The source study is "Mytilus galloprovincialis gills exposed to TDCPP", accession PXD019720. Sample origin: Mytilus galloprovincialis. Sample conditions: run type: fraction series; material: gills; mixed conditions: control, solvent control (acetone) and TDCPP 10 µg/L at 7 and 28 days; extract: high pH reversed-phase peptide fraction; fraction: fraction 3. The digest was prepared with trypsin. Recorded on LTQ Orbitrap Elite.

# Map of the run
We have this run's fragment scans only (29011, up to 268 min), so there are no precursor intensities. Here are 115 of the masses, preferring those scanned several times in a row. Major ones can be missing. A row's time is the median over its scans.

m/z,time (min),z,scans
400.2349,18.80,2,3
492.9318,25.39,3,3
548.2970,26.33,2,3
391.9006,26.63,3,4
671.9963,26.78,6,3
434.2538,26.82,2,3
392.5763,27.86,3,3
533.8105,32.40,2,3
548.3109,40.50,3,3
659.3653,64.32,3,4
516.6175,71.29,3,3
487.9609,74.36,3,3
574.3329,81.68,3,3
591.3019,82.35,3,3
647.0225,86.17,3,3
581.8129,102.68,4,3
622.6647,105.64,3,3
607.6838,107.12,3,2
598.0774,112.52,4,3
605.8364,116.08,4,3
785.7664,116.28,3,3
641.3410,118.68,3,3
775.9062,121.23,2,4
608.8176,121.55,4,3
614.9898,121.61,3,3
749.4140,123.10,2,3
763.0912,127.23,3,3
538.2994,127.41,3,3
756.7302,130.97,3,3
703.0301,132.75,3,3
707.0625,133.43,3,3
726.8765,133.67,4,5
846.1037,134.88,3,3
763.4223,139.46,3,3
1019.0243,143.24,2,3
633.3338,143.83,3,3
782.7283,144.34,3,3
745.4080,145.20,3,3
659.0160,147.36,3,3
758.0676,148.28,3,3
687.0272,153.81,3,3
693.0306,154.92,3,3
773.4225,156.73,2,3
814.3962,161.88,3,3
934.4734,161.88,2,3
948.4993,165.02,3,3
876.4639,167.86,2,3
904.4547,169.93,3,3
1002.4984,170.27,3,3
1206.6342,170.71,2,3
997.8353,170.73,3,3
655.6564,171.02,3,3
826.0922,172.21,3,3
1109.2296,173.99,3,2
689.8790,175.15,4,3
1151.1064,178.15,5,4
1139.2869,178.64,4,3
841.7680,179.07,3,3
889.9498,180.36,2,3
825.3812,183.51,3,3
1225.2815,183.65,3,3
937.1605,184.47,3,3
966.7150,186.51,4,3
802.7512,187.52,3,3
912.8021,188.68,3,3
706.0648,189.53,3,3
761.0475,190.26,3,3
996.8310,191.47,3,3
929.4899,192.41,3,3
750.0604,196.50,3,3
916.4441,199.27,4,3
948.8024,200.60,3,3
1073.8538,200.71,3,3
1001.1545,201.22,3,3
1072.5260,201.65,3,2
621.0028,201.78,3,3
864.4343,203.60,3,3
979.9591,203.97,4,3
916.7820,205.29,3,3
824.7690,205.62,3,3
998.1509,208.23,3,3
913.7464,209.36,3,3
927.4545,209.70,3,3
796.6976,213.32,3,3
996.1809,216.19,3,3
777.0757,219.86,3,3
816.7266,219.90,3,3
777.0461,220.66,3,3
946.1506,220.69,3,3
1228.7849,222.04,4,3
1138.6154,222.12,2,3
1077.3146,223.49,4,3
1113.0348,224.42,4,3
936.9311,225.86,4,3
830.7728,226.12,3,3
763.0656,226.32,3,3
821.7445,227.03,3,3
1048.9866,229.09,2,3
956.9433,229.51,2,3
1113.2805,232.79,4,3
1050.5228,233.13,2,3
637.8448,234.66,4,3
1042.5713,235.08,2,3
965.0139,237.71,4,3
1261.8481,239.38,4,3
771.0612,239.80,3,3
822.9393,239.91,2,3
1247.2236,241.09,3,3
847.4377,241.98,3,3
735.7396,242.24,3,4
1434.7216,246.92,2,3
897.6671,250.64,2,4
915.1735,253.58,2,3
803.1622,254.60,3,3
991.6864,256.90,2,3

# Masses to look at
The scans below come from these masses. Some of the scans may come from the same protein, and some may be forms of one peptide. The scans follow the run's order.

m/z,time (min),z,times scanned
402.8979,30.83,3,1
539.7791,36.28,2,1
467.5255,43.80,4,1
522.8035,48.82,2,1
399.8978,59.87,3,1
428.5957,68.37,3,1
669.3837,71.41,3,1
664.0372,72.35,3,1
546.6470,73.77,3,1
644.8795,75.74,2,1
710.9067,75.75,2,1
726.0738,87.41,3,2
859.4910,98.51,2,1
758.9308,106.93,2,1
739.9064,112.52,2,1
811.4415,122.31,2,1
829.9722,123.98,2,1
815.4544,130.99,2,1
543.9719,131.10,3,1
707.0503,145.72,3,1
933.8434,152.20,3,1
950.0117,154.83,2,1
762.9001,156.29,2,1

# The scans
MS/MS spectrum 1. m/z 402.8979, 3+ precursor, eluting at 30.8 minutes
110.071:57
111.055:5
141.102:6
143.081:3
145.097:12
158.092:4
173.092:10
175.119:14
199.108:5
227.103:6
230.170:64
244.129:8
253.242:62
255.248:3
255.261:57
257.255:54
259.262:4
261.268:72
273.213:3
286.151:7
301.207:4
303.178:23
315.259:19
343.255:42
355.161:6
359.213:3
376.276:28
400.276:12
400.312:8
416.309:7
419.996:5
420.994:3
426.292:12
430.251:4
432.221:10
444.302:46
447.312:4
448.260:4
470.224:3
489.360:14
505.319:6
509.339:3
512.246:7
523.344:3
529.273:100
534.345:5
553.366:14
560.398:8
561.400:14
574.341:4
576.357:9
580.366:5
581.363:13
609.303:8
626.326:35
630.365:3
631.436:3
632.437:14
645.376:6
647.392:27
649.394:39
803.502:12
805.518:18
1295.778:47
Call: (tmt)-ITHPPEQR - very strong
Peak labels: y1 +R 175.119 | y2 +Q 303.178 | y3 +E 432.221 | y4 +P 529.273 | y5 +P 626.326 | b1 +(tmt)-I 343.255 | b2 +T 444.302 | b3 +H 581.363 | y1-NH3 158.092 | y2-NH3 286.151 | y4-NH3 512.246 | y5-NH3 609.303 | b2-H2O 426.292 | a1 315.259 | a2 416.309 | a3 553.366 | internal-PEQ 355.161 | immonium H 110.071 | tag ion 230.170

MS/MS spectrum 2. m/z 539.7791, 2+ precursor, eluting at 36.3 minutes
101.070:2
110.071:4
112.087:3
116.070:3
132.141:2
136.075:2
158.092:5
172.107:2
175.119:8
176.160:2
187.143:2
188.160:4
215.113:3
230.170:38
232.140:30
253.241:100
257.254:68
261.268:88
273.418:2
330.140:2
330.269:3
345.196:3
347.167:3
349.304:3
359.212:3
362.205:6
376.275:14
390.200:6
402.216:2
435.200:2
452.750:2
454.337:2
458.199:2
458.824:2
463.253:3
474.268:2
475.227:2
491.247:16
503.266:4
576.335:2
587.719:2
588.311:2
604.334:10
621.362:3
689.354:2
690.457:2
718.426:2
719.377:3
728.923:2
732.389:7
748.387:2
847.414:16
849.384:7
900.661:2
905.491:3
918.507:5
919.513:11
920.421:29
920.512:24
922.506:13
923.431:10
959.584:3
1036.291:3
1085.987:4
Call: (tmt)-C(cam)TLQDGR - very strong
Peak labels: y1 +R 175.119 | y2 +G 232.140 | y3 +D 347.167 | y4 +Q 475.227 | y5 +L 588.311 | y6 +T 689.354 | b1 +(tmt)-C(cam) 390.200 | b2 +T 491.247 | b3 +L 604.334 | b4 +Q 732.389 | b5 +D 847.414 | y1-NH3 158.092 | y2-NH3 215.113 | y3-NH3 330.140 | y4-NH3 458.199 | a1 362.205 | a2 463.253 | a3 576.335 | immonium Q 101.070 | immonium R-NH3 112.087 | tag ion 230.170

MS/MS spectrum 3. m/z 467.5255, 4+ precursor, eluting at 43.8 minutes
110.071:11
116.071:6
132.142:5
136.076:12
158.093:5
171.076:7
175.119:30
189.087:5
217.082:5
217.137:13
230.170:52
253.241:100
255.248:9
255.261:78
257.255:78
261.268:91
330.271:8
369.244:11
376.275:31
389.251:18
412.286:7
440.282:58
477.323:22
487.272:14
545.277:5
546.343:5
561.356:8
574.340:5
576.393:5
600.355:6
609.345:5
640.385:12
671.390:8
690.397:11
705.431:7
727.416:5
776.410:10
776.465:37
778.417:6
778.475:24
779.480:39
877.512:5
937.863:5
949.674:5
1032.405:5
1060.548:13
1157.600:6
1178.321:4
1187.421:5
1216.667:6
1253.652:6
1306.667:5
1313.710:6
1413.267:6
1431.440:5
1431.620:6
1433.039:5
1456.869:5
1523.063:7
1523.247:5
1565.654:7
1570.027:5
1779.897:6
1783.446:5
Call: (tmt)-RAPPPEK(tmt)EDTIR - strong
Peak labels: y1 +R 175.119 | y3 +TI 389.251 | y8 1216.667 | y9 +P 1313.710 | b6 877.512 | y1-NH3 158.093 | y6-NH3²⁺ 487.272 | b2-NH3 440.282 | tag ion 230.170

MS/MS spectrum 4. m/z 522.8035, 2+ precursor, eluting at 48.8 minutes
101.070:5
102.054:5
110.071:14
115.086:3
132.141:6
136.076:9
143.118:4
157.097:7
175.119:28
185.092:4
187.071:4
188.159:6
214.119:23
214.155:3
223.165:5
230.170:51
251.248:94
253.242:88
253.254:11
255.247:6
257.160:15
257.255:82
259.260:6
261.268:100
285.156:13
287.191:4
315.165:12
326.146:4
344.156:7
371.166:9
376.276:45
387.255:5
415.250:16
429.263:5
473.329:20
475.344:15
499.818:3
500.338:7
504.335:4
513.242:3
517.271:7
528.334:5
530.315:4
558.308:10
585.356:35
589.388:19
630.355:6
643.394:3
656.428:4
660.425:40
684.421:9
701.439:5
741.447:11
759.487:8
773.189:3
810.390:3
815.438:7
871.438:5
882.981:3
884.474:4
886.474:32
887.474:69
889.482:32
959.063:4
Call: (tmt)-GQIGVGER - strong
Peak labels: y1 +R 175.119 | y5 517.271 | y6 +I 630.355 | b1 +(tmt)-G 287.191 | b2 +Q 415.250 | b3 +I 528.334 | b4 +G 585.356 | b5 +V 684.421 | b6 +G 741.447 | y3-NH3 344.156 | a2 387.255 | a3 500.338 | a5 656.428 | immonium Q 101.070 | immonium E 102.054 | tag ion 230.170

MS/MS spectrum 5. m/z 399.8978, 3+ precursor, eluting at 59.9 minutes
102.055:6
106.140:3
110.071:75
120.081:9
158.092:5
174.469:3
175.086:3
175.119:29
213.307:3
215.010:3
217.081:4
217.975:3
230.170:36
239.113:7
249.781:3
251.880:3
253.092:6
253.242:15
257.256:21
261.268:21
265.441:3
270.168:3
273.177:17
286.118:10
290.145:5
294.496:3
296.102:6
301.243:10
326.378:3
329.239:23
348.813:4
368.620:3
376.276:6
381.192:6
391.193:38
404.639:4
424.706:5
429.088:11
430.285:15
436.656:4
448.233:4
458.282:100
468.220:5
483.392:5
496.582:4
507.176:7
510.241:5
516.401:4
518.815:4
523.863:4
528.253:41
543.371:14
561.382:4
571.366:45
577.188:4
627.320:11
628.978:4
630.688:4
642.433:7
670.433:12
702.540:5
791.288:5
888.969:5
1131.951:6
Call: (tmt)-VELVHTDR - very strong
Peak labels: y1 +R 175.119 | y2 +D 290.145 | y3 +T 391.193 | y4 +H 528.253 | y5 +V 627.320 | b1 +(tmt)-V 329.239 | b2 +E 458.282 | b3 +L 571.366 | b4 +V 670.433 | y1-NH3 158.092 | y4-H2O 510.241 | a1 301.243 | a2 430.285 | a3 543.371 | internal-TD 217.081 | internal-HT 239.113 | immonium E 102.055 | immonium H 110.071 | tag ion 230.170

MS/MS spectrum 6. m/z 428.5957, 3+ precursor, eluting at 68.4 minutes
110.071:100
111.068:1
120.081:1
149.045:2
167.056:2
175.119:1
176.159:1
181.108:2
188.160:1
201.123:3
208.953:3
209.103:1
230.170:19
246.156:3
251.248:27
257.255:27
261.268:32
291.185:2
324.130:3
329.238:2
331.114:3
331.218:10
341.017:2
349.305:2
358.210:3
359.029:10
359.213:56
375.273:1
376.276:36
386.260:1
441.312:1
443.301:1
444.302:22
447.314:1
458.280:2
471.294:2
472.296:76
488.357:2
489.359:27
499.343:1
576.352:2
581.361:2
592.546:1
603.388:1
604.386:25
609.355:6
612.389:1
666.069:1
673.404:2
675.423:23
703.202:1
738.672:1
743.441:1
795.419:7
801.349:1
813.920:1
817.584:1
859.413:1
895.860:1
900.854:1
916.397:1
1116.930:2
Call: (tmt)-EIHADIK(tmt) - very strong
Peak labels: y1 +K(tmt) 376.276 | y2 +I 489.359 | y3 +D 604.386 | y4 +A 675.423 | b1 +(tmt)-E 359.213 | b2 +I 472.296 | b3 +H 609.355 | b5 +AD 795.419 | a1 331.218 | a2 444.302 | a3 581.361 | internal-HA-CO 181.108 | internal-HA 209.103 | internal-HAD 324.130 | immonium H 110.071 | tag ion 230.170

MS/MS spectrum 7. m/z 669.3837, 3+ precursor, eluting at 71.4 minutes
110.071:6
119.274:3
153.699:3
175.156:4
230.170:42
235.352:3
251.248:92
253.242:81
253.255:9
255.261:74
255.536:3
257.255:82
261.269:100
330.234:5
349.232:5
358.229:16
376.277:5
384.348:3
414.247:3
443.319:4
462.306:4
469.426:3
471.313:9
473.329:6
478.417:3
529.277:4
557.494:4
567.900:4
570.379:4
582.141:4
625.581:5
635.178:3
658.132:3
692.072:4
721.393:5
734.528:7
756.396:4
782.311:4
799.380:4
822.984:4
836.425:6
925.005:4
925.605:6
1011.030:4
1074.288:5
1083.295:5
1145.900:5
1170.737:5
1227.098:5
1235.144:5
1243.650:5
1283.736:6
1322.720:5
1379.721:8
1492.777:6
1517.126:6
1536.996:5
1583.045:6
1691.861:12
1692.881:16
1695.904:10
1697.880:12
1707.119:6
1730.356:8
Call: (tmt)-QIVNEK(tmt)DEESK(tmt) - strong
Peak labels: y1 +K(tmt) 376.277 | y4 +EES 721.393 | y5 +D 836.425 | y7 +EK(tmt) 1322.720 | b1 +(tmt)-Q 358.229 | b2 +I 471.313 | b3 +V 570.379 | b6 +NEK(tmt) 1170.737 | a1 330.234 | a2 443.319 | tag ion 230.170

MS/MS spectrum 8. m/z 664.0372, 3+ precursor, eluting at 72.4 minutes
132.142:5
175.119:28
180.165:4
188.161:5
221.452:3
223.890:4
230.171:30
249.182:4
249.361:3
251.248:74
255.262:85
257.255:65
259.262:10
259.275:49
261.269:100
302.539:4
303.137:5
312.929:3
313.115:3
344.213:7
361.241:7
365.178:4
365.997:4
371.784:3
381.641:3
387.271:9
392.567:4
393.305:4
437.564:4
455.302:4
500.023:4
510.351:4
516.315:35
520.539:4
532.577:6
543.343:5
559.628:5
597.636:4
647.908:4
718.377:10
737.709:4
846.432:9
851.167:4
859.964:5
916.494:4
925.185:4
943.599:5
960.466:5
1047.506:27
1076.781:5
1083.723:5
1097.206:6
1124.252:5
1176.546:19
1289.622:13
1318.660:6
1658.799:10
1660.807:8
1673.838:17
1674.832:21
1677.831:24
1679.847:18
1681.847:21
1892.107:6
Call: (tmt)-NK(tmt)LESNQSDEIVR - very strong
Peak labels: y1 +R 175.119 | y3 +IV 387.271 | y4 +E 516.315 | y6 +SD 718.377 | y7 +Q 846.432 | y8 +N 960.466 | y9 +S 1047.506 | y10 +E 1176.546 | b1 +(tmt)-N 344.213 | b4 +K(tmt)LE 943.599 | tag ion 230.171

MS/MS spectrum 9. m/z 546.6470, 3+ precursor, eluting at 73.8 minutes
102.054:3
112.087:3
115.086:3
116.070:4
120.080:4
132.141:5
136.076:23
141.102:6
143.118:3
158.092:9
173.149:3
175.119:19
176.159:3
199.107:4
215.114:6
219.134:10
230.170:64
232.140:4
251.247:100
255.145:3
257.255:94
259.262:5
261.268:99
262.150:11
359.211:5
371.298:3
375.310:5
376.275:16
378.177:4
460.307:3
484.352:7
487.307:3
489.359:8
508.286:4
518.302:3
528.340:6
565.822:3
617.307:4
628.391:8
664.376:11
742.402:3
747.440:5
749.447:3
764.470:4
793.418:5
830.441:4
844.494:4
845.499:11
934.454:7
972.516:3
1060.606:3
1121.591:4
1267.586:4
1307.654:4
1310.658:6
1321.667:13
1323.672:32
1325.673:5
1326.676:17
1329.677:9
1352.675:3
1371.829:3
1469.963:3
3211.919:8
Call: (tmt)-EK(tmt)EEGVLYGR - strong
Peak labels: y1 +R 175.119 | y2 +G 232.140 | y4 +LY 508.286 | y6 +GV 664.376 | y7 +E 793.418 | b1 +(tmt)-E 359.211 | b6²⁺ 565.822 | y1-NH3 158.092 | y2-NH3 215.114 | y3-NH3 378.177 | immonium E 102.054 | immonium R-NH3 112.087 | immonium Y 136.076 | tag ion 230.170

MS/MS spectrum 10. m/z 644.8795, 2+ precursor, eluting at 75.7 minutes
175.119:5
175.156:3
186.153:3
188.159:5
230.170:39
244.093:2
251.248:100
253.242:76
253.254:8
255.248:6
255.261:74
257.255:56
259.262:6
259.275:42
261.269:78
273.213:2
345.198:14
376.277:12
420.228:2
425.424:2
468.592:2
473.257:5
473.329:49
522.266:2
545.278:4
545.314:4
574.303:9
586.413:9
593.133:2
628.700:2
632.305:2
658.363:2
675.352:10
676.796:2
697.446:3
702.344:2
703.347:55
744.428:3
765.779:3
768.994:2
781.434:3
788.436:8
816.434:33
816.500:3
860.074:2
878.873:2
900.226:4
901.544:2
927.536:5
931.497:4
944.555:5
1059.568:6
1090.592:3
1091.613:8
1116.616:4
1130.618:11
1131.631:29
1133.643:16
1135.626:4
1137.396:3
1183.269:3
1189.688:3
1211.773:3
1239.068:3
Call: (tmt)-DQETIPK(tmt) - very weak; or (tmt)-DQTEIPK(tmt) - very weak
The order of two neighbouring residues is in doubt.
Peak labels, assuming the first: y1 +K(tmt) 376.277 | y2 +P 473.329 | y3 +I 586.413 | y5 +ET 816.500 | y6 +Q 944.555 | b1 +(tmt)-D 345.198 | b2 +Q 473.257 | b4 +ET 703.347 | b5 +I 816.434 | y6-NH3 927.536 | a3 574.303 | a4 675.352 | a5 788.436 | tag ion 230.170

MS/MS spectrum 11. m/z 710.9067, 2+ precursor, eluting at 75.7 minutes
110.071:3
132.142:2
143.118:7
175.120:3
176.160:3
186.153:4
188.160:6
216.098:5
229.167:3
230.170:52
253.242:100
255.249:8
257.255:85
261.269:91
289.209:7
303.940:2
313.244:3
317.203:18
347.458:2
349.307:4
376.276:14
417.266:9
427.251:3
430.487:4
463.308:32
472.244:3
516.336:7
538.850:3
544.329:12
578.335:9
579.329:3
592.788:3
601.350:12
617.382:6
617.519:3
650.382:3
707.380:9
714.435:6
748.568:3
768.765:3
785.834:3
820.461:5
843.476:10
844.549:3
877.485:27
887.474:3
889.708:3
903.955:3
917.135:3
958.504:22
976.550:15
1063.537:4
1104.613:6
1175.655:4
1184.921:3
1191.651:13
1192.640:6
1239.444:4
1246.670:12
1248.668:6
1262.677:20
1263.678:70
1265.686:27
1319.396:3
Call: (tmt)-SQVGLEDSK(tmt) - very strong
Peak labels: y1 +K(tmt) 376.276 | y2 +S 463.308 | y3 +D 578.335 | y4 +E 707.380 | y5 +L 820.461 | y6 +G 877.485 | y7 +V 976.550 | y8 +Q 1104.613 | b1 +(tmt)-S 317.203 | b3 +QV 544.329 | b4 +G 601.350 | b5 +L 714.435 | b6 +E 843.476 | b7 +D 958.504 | b2-H2O 427.251 | a1 289.209 | a2 417.266 | a3 516.336 | tag ion 230.170

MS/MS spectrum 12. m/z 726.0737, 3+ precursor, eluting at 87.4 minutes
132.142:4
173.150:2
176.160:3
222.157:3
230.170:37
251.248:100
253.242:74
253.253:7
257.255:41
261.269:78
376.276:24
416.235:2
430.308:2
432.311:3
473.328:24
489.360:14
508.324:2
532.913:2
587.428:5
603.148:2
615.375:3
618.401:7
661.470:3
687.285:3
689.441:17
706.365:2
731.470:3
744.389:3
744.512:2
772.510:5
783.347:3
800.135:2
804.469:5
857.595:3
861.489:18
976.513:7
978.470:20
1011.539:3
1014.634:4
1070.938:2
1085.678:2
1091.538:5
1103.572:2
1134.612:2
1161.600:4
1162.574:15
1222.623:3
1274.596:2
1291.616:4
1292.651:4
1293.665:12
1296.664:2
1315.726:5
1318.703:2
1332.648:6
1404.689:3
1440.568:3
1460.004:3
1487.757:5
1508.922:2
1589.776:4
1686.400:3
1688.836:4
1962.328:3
Call: (tmt)-K(tmt)GQIEADDGDAEIK(tmt) - very strong
Peak labels: y1 +K(tmt) 376.276 | y2 +I 489.360 | y3 +E 618.401 | y4 +A 689.441 | y5 +D 804.469 | y6 +G 861.489 | y7 +D 976.513 | y8 +D 1091.538 | y9 +A 1162.574 | y10 +E 1291.616 | y11 +I 1404.689 | y13 +GQ 1589.776 | b1 +(tmt)-K(tmt) 587.428 | b3 +GQ 772.510 | b5 +IE 1014.634 | b6 +A 1085.678 | b8 +DD 1315.726 | b10 +GD 1487.757 | b10²⁺ 744.389 | y10-NH3 1274.596 | a3 744.512 | tag ion 230.170

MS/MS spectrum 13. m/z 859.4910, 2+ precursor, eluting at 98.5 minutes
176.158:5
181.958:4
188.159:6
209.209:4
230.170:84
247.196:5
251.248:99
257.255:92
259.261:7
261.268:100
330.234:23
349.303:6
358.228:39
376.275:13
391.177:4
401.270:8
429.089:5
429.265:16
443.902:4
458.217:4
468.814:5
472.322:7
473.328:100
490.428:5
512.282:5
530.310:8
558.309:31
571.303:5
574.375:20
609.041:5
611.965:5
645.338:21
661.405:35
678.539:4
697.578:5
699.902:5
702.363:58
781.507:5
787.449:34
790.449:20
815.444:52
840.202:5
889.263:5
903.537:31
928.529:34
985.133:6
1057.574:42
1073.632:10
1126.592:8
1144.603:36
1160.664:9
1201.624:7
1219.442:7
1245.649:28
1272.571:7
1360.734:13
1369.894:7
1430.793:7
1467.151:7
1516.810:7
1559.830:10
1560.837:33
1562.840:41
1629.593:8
Call: (tmt)-QAESGILESTPK(tmt) - very strong
Peak labels: y1 +K(tmt) 376.275 | y2 +P 473.328 | y3 +T 574.375 | y4 +S 661.405 | y5 +E 790.449 | y6 +L 903.537 | y8 +GI 1073.632 | y9 +S 1160.664 | b1 +(tmt)-Q 358.228 | b2 +A 429.265 | b3 +E 558.309 | b4 +S 645.338 | b5 +G 702.363 | b6 +I 815.444 | b7 +L 928.529 | b8 +E 1057.574 | b9 +S 1144.603 | b10 +T 1245.649 | b9-H2O 1126.592 | a1 330.234 | a2 401.270 | a3 530.310 | a6 787.449 | tag ion 230.170

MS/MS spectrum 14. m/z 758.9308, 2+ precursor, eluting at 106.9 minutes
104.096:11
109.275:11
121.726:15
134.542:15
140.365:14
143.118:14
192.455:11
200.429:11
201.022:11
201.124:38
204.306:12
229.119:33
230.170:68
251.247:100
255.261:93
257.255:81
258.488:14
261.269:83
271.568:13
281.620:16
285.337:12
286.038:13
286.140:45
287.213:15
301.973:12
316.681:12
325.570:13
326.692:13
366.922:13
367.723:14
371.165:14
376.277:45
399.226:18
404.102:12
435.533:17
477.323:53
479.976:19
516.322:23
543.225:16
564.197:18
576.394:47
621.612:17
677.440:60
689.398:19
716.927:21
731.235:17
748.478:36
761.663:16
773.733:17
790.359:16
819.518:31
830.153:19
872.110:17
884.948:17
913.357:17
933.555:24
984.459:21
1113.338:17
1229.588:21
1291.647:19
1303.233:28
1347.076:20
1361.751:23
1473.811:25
Call: DLGLANNAATVTK(tmt) - very strong
Peak labels: y1 +K(tmt) 376.277 | y2 +T 477.323 | y3 +V 576.394 | y4 +T 677.440 | y5 +A 748.478 | y6 +A 819.518 | y7 +N 933.555 | b2 +DL 229.119 | b3 +G 286.140 | b4 +L 399.226 | a2 201.124 | internal-ANNA 371.165 | tag ion 230.170

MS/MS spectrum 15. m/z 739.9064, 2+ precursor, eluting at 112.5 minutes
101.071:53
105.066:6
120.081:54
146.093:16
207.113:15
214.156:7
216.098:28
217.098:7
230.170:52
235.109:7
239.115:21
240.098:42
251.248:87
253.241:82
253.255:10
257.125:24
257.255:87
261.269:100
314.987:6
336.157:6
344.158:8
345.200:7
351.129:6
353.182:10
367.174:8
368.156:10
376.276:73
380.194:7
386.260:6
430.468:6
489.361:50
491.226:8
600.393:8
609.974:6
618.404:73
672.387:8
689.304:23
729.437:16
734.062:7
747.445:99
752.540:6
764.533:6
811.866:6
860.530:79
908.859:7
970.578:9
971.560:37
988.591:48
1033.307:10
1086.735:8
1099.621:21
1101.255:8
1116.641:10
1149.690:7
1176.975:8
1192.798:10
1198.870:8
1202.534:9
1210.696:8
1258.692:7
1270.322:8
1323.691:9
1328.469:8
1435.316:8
Call: FSQQQLEELK(tmt) - very strong
Peak labels: y1 +K(tmt) 376.276 | y2 +L 489.361 | y3 +E 618.404 | y4 +E 747.445 | y5 +L 860.530 | y6 +Q 988.591 | y7 +Q 1116.641 | b2 +FS 235.109 | b4 +QQ 491.226 | y3-H2O 600.393 | y4-H2O 729.437 | y6-H2O 970.578 | y6-NH3 971.560 | y7-NH3 1099.621 | b2-H2O 217.098 | a2 207.113 | internal-SQ 216.098 | internal-QQ 257.125 | internal-SQQ 344.158 | immonium Q 101.071 | immonium F 120.081 | tag ion 230.170

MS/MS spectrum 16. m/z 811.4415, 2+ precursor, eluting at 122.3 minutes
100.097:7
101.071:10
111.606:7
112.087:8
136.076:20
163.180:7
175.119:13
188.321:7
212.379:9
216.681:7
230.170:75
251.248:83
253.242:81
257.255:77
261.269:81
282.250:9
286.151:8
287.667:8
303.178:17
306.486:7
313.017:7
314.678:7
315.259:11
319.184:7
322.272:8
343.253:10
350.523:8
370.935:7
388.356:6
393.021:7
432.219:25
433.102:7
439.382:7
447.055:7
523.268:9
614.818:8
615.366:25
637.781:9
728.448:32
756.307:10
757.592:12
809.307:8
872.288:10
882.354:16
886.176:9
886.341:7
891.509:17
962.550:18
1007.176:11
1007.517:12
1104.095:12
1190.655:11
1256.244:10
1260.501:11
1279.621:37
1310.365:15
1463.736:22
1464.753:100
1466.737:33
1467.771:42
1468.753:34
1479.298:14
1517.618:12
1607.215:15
Call: (tmt)-LSGQLYAIDEQR - very strong
Peak labels: y1 +R 175.119 | y2 +Q 303.178 | y3 +E 432.219 | y8 1007.517 | y11 +SGQ 1279.621 | b1 +(tmt)-L 343.253 | b4 +SGQ 615.366 | b5 +L 728.448 | b6 +Y 891.509 | b7 +A 962.550 | b9 +ID 1190.655 | y2-NH3 286.151 | a1 315.259 | immonium Q 101.071 | immonium R-NH3 112.087 | immonium Y 136.076 | tag ion 230.170

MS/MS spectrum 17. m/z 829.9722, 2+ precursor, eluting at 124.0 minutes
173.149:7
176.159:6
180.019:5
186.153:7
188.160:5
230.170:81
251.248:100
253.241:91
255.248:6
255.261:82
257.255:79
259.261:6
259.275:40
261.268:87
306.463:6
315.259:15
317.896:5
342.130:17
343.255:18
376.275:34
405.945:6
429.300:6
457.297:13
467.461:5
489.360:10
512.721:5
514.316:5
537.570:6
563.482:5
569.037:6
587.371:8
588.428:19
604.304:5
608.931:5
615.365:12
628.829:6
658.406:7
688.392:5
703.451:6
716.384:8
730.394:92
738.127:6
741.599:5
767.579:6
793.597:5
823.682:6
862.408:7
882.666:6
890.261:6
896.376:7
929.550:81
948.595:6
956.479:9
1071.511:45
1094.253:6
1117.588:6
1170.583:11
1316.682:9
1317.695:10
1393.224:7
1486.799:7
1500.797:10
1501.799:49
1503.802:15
Call: (tmt)-LNGTDPEDVIK(tmt) - very strong
Peak labels: y1 +K(tmt) 376.275 | y2 +I 489.360 | y3 +V 588.428 | y4 +D 703.451 | y6 +PE 929.550 | y10 1316.682 | b1 +(tmt)-L 343.255 | b2 +N 457.297 | b3 +G 514.316 | b4 +T 615.365 | b5 +D 730.394 | b7 +PE 956.479 | b8 +D 1071.511 | b9 +V 1170.583 | a1 315.259 | a2 429.300 | a4 587.371 | internal-DPE 342.130 | tag ion 230.170 | y10 13C 1317.695

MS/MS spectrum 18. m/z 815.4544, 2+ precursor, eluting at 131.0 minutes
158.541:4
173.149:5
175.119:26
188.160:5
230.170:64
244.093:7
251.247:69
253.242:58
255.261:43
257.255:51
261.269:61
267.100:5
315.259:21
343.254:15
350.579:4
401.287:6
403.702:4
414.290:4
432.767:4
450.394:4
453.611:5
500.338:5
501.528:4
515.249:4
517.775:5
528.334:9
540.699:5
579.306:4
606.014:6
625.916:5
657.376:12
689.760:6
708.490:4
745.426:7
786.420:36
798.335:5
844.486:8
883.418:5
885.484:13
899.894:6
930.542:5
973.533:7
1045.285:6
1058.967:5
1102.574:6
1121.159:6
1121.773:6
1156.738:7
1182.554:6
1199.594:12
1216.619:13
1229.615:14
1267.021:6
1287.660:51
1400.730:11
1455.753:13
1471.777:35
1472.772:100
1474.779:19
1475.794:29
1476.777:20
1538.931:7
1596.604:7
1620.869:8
Call: (tmt)-IANEEVTNELLR - very strong
Peak labels: y1 +R 175.119 | y3 +LL 401.287 | y6 +TNE 745.426 | y7 +V 844.486 | y8 +E 973.533 | y9 +E 1102.574 | y10 +N 1216.619 | y11 +A 1287.660 | b1 +(tmt)-I 343.254 | b2 +A 414.290 | b3 +N 528.334 | b4 +E 657.376 | b5 +E 786.420 | b6 +V 885.484 | b9 +TNE 1229.615 | y10-NH3 1199.594 | a1 315.259 | a3 500.338 | tag ion 230.170

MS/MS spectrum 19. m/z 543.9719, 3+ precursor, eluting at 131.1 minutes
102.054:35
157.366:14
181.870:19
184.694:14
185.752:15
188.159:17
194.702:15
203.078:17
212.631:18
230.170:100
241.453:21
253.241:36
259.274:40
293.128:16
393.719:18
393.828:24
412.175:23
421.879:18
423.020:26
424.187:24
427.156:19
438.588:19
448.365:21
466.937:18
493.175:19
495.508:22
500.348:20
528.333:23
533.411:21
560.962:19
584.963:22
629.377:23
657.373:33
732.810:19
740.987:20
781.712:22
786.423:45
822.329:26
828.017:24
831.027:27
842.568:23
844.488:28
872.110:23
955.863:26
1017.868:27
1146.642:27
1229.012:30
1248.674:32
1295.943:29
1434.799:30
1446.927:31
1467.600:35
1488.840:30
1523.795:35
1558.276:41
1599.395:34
Same neutral mass as scan 18, at another charge and at about the same time. Recurring here: scan 18's b3, b4, b5 and y7.
Call: (tmt)-IANEEVTNELLR - strong
Peak labels: y7 844.488 | b3 +(tmt)-IAN 528.333 | b4 +E 657.373 | b5 +E 786.423 | a3 500.348 | immonium E 102.054 | tag ion 230.170

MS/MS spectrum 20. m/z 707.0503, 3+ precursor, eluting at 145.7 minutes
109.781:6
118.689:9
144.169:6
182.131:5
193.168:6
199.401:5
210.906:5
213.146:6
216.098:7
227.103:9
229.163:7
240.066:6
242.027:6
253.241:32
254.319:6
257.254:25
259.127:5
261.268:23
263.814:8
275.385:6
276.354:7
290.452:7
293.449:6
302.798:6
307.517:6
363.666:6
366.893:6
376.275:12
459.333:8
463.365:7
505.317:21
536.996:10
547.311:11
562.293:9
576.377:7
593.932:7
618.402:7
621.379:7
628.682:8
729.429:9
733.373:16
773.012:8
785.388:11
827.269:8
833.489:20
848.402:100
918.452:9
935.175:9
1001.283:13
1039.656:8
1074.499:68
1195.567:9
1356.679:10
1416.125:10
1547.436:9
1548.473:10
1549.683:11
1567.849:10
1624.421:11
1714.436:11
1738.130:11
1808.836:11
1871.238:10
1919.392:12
Call: (tmt)-SMVGEDPELVSQIEK(tmt) - very strong
Peak labels: y1 +K(tmt) 376.275 | y2 +E 505.317 | y3 +I 618.402 | y5 +SQ 833.489 | b3 +(tmt)-SMV 547.311 | b5 +GE 733.373 | b6 +D 848.402 | b8 +PE 1074.499 | y4-NH3 729.429

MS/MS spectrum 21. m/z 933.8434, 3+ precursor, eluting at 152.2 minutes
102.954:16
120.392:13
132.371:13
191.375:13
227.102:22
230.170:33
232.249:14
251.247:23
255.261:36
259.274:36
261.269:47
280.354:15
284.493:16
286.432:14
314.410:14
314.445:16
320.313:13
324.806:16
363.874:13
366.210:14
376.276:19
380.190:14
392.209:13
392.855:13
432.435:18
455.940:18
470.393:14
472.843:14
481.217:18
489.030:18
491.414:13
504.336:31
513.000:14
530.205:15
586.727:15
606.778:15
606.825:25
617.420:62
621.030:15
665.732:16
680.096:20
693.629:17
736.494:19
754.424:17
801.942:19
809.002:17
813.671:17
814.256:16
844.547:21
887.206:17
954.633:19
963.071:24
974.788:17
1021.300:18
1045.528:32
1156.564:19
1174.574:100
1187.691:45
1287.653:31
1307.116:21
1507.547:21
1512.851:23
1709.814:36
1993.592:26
Call: ESDK(tmt)DIGAELPEVGSAQNILQK(tmt) - strong
Peak labels: y1 +K(tmt) 376.276 | y2 +Q 504.336 | y3 +L 617.420 | y5 +NI 844.547 | y9 1187.691 | y12 +PEV 1512.851 | b8 1045.528 | b9 +E 1174.574 | b10 +L 1287.653 | b9-H2O 1156.564 | tag ion 230.170

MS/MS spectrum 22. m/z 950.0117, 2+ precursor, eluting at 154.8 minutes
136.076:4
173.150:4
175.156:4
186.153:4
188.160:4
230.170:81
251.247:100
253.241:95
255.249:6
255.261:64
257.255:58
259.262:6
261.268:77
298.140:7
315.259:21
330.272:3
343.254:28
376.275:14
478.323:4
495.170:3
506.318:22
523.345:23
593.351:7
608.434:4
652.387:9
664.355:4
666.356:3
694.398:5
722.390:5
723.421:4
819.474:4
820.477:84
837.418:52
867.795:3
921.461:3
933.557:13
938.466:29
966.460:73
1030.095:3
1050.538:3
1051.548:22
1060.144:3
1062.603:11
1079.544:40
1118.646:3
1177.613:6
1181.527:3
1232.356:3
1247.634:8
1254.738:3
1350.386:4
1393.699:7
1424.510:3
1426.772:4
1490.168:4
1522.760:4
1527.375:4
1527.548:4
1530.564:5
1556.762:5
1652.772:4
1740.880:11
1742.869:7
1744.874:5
Call: (tmt)-LYSEDELPAEFK(tmt) - very strong
Peak labels: y1 +K(tmt) 376.275 | y2 +F 523.345 | y3 +E 652.387 | y4 +A 723.421 | y5 +P 820.477 | y6 +L 933.557 | y7 +E 1062.603 | y10 +SED 1393.699 | y11 +Y 1556.762 | b1 +(tmt)-L 343.254 | b2 +Y 506.318 | b3 +S 593.351 | b4 +E 722.390 | b5 +D 837.418 | b6 +E 966.460 | b7 +L 1079.544 | b9 +PA 1247.634 | a1 315.259 | a2 478.323 | a4 694.398 | a6 938.466 | a7 1051.548 | internal-PAE 298.140 | internal-YSED 495.170 | immonium Y 136.076 | tag ion 230.170

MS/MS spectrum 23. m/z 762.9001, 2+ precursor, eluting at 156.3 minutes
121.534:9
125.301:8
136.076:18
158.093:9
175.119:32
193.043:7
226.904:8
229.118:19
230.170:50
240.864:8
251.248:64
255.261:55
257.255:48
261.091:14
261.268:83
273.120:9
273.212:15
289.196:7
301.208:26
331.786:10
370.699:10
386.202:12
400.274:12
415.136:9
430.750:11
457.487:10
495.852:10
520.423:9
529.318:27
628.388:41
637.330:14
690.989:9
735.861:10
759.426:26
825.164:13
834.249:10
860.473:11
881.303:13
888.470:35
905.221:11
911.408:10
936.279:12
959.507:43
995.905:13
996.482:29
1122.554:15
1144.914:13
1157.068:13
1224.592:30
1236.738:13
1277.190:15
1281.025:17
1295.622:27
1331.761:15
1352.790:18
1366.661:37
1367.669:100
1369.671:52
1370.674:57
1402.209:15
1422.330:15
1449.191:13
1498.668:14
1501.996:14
Call: (tmt)-AVEVMEAYIDR - very strong
Peak labels: y1 +R 175.119 | y5 637.330 | y8 +VME 996.482 | y10 +VE 1224.592 | b1 +(tmt)-A 301.208 | b2 +V 400.274 | b3 +E 529.318 | b4 +V 628.388 | b5 +M 759.426 | b6 +E 888.470 | b7 +A 959.507 | y1-NH3 158.093 | y2-NH3 273.120 | y3-NH3 386.202 | a1 273.212 | a6 860.473 | immonium Y 136.076 | tag ion 230.170

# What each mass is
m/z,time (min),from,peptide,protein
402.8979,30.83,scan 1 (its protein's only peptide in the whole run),(tmt)-ITHPPEQR,Uncharacterized protein (A0A8B6GGM8) (rests on one peptide)
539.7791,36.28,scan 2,(tmt)-C(cam)TLQDGR,Sm protein B (A0A8B6BQ12)
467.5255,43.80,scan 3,(tmt)-RAPPPEK(tmt)EDTIR,Sulfhydryl light chain (A0A8B6DJX5)
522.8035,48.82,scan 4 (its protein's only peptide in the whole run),(tmt)-GQIGVGER,Polypeptide N-acetylgalactosaminyltransferase (A0A8B6DJV6) (rests on one peptide)
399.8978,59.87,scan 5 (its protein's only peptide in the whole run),(tmt)-VELVHTDR,RING-type E3 ubiquitin transferase (A0A8B6DWZ1) (rests on one peptide)
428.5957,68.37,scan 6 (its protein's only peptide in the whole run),(tmt)-EIHADIK(tmt),Dual oxidase maturation factor 1 (A0A8B6CAD3) (rests on one peptide)
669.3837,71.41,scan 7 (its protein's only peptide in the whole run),(tmt)-QIVNEK(tmt)DEESK(tmt),Formin-like protein (A0A8B6D545) (rests on one peptide)
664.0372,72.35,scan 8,(tmt)-NK(tmt)LESNQSDEIVR,LIM zinc-binding domain-containing protein (A0A8B6GV25)
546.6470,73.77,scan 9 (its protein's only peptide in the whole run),(tmt)-EK(tmt)EEGVLYGR,DNA replication licensing factor MCM2 (A0A8B6EC17) (rests on one peptide)
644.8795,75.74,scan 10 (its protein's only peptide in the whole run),(tmt)-DQETIPK(tmt) (only a guess),"Tankyrase (A0A8B6DWW4), if the peptide is right (rests on one peptide)"
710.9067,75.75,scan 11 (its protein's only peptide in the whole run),(tmt)-SQVGLEDSK(tmt),Ras and EF-hand domain-containing protein (A0A8B6FI90) (rests on one peptide)
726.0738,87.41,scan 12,(tmt)-K(tmt)GQIEADDGDAEIK(tmt),KY-like immunoglobulin-like domain-containing protein (A0A8B6E6F7)
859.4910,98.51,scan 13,(tmt)-QAESGILESTPK(tmt),LIM zinc-binding domain-containing protein (A0A8B6GV25)
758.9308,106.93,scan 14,DLGLANNAATVTK(tmt),3-hydroxyisobutyrate dehydrogenase (A0A8B6EHW7)
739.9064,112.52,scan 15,FSQQQLEELK(tmt),Sulfhydryl light chain (A0A8B6DJX5)
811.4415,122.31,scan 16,(tmt)-LSGQLYAIDEQR,DUF5580 domain-containing protein (A0A8B6D7Z3)
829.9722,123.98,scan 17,(tmt)-LNGTDPEDVIK(tmt),Myosin regulatory light chain 12 (A0A8B6H870)
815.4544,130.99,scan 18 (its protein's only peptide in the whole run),(tmt)-IANEEVTNELLR,TOM1-like protein 2 (A0A8B6GRI0) (rests on one peptide)
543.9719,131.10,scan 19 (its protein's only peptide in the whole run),(tmt)-IANEEVTNELLR,TOM1-like protein 2 (A0A8B6GRI0) (rests on one peptide)
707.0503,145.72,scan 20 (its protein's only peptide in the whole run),(tmt)-SMVGEDPELVSQIEK(tmt),Peroxin-19 (A0A8B6D3K4) (rests on one peptide)
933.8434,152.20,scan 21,ESDK(tmt)DIGAELPEVGSAQNILQK(tmt),LIM zinc-binding domain-containing protein (A0A8B6GV25)
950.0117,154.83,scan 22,(tmt)-LYSEDELPAEFK(tmt),CFA20 domain-containing protein (A0A8B6G720)
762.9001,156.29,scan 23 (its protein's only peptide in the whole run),(tmt)-AVEVMEAYIDR,Fatty acid amide hydrolase 2 (A0A8B6C851) (rests on one peptide)

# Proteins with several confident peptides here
- Scans 3 and 15: 2 peptides of Sulfhydryl light chain (MGAL_10B078949, A0A8B6DJX5). These scans cover residues 4-13 and 76-87 of its 150 residues.
- Scans 8, 13 and 21: 3 peptides of LIM zinc-binding domain-containing protein (MGAL_10B005440, A0A8B6GV25). These scans cover residues 45-57, 88-109 and 434-445 of its 700 residues.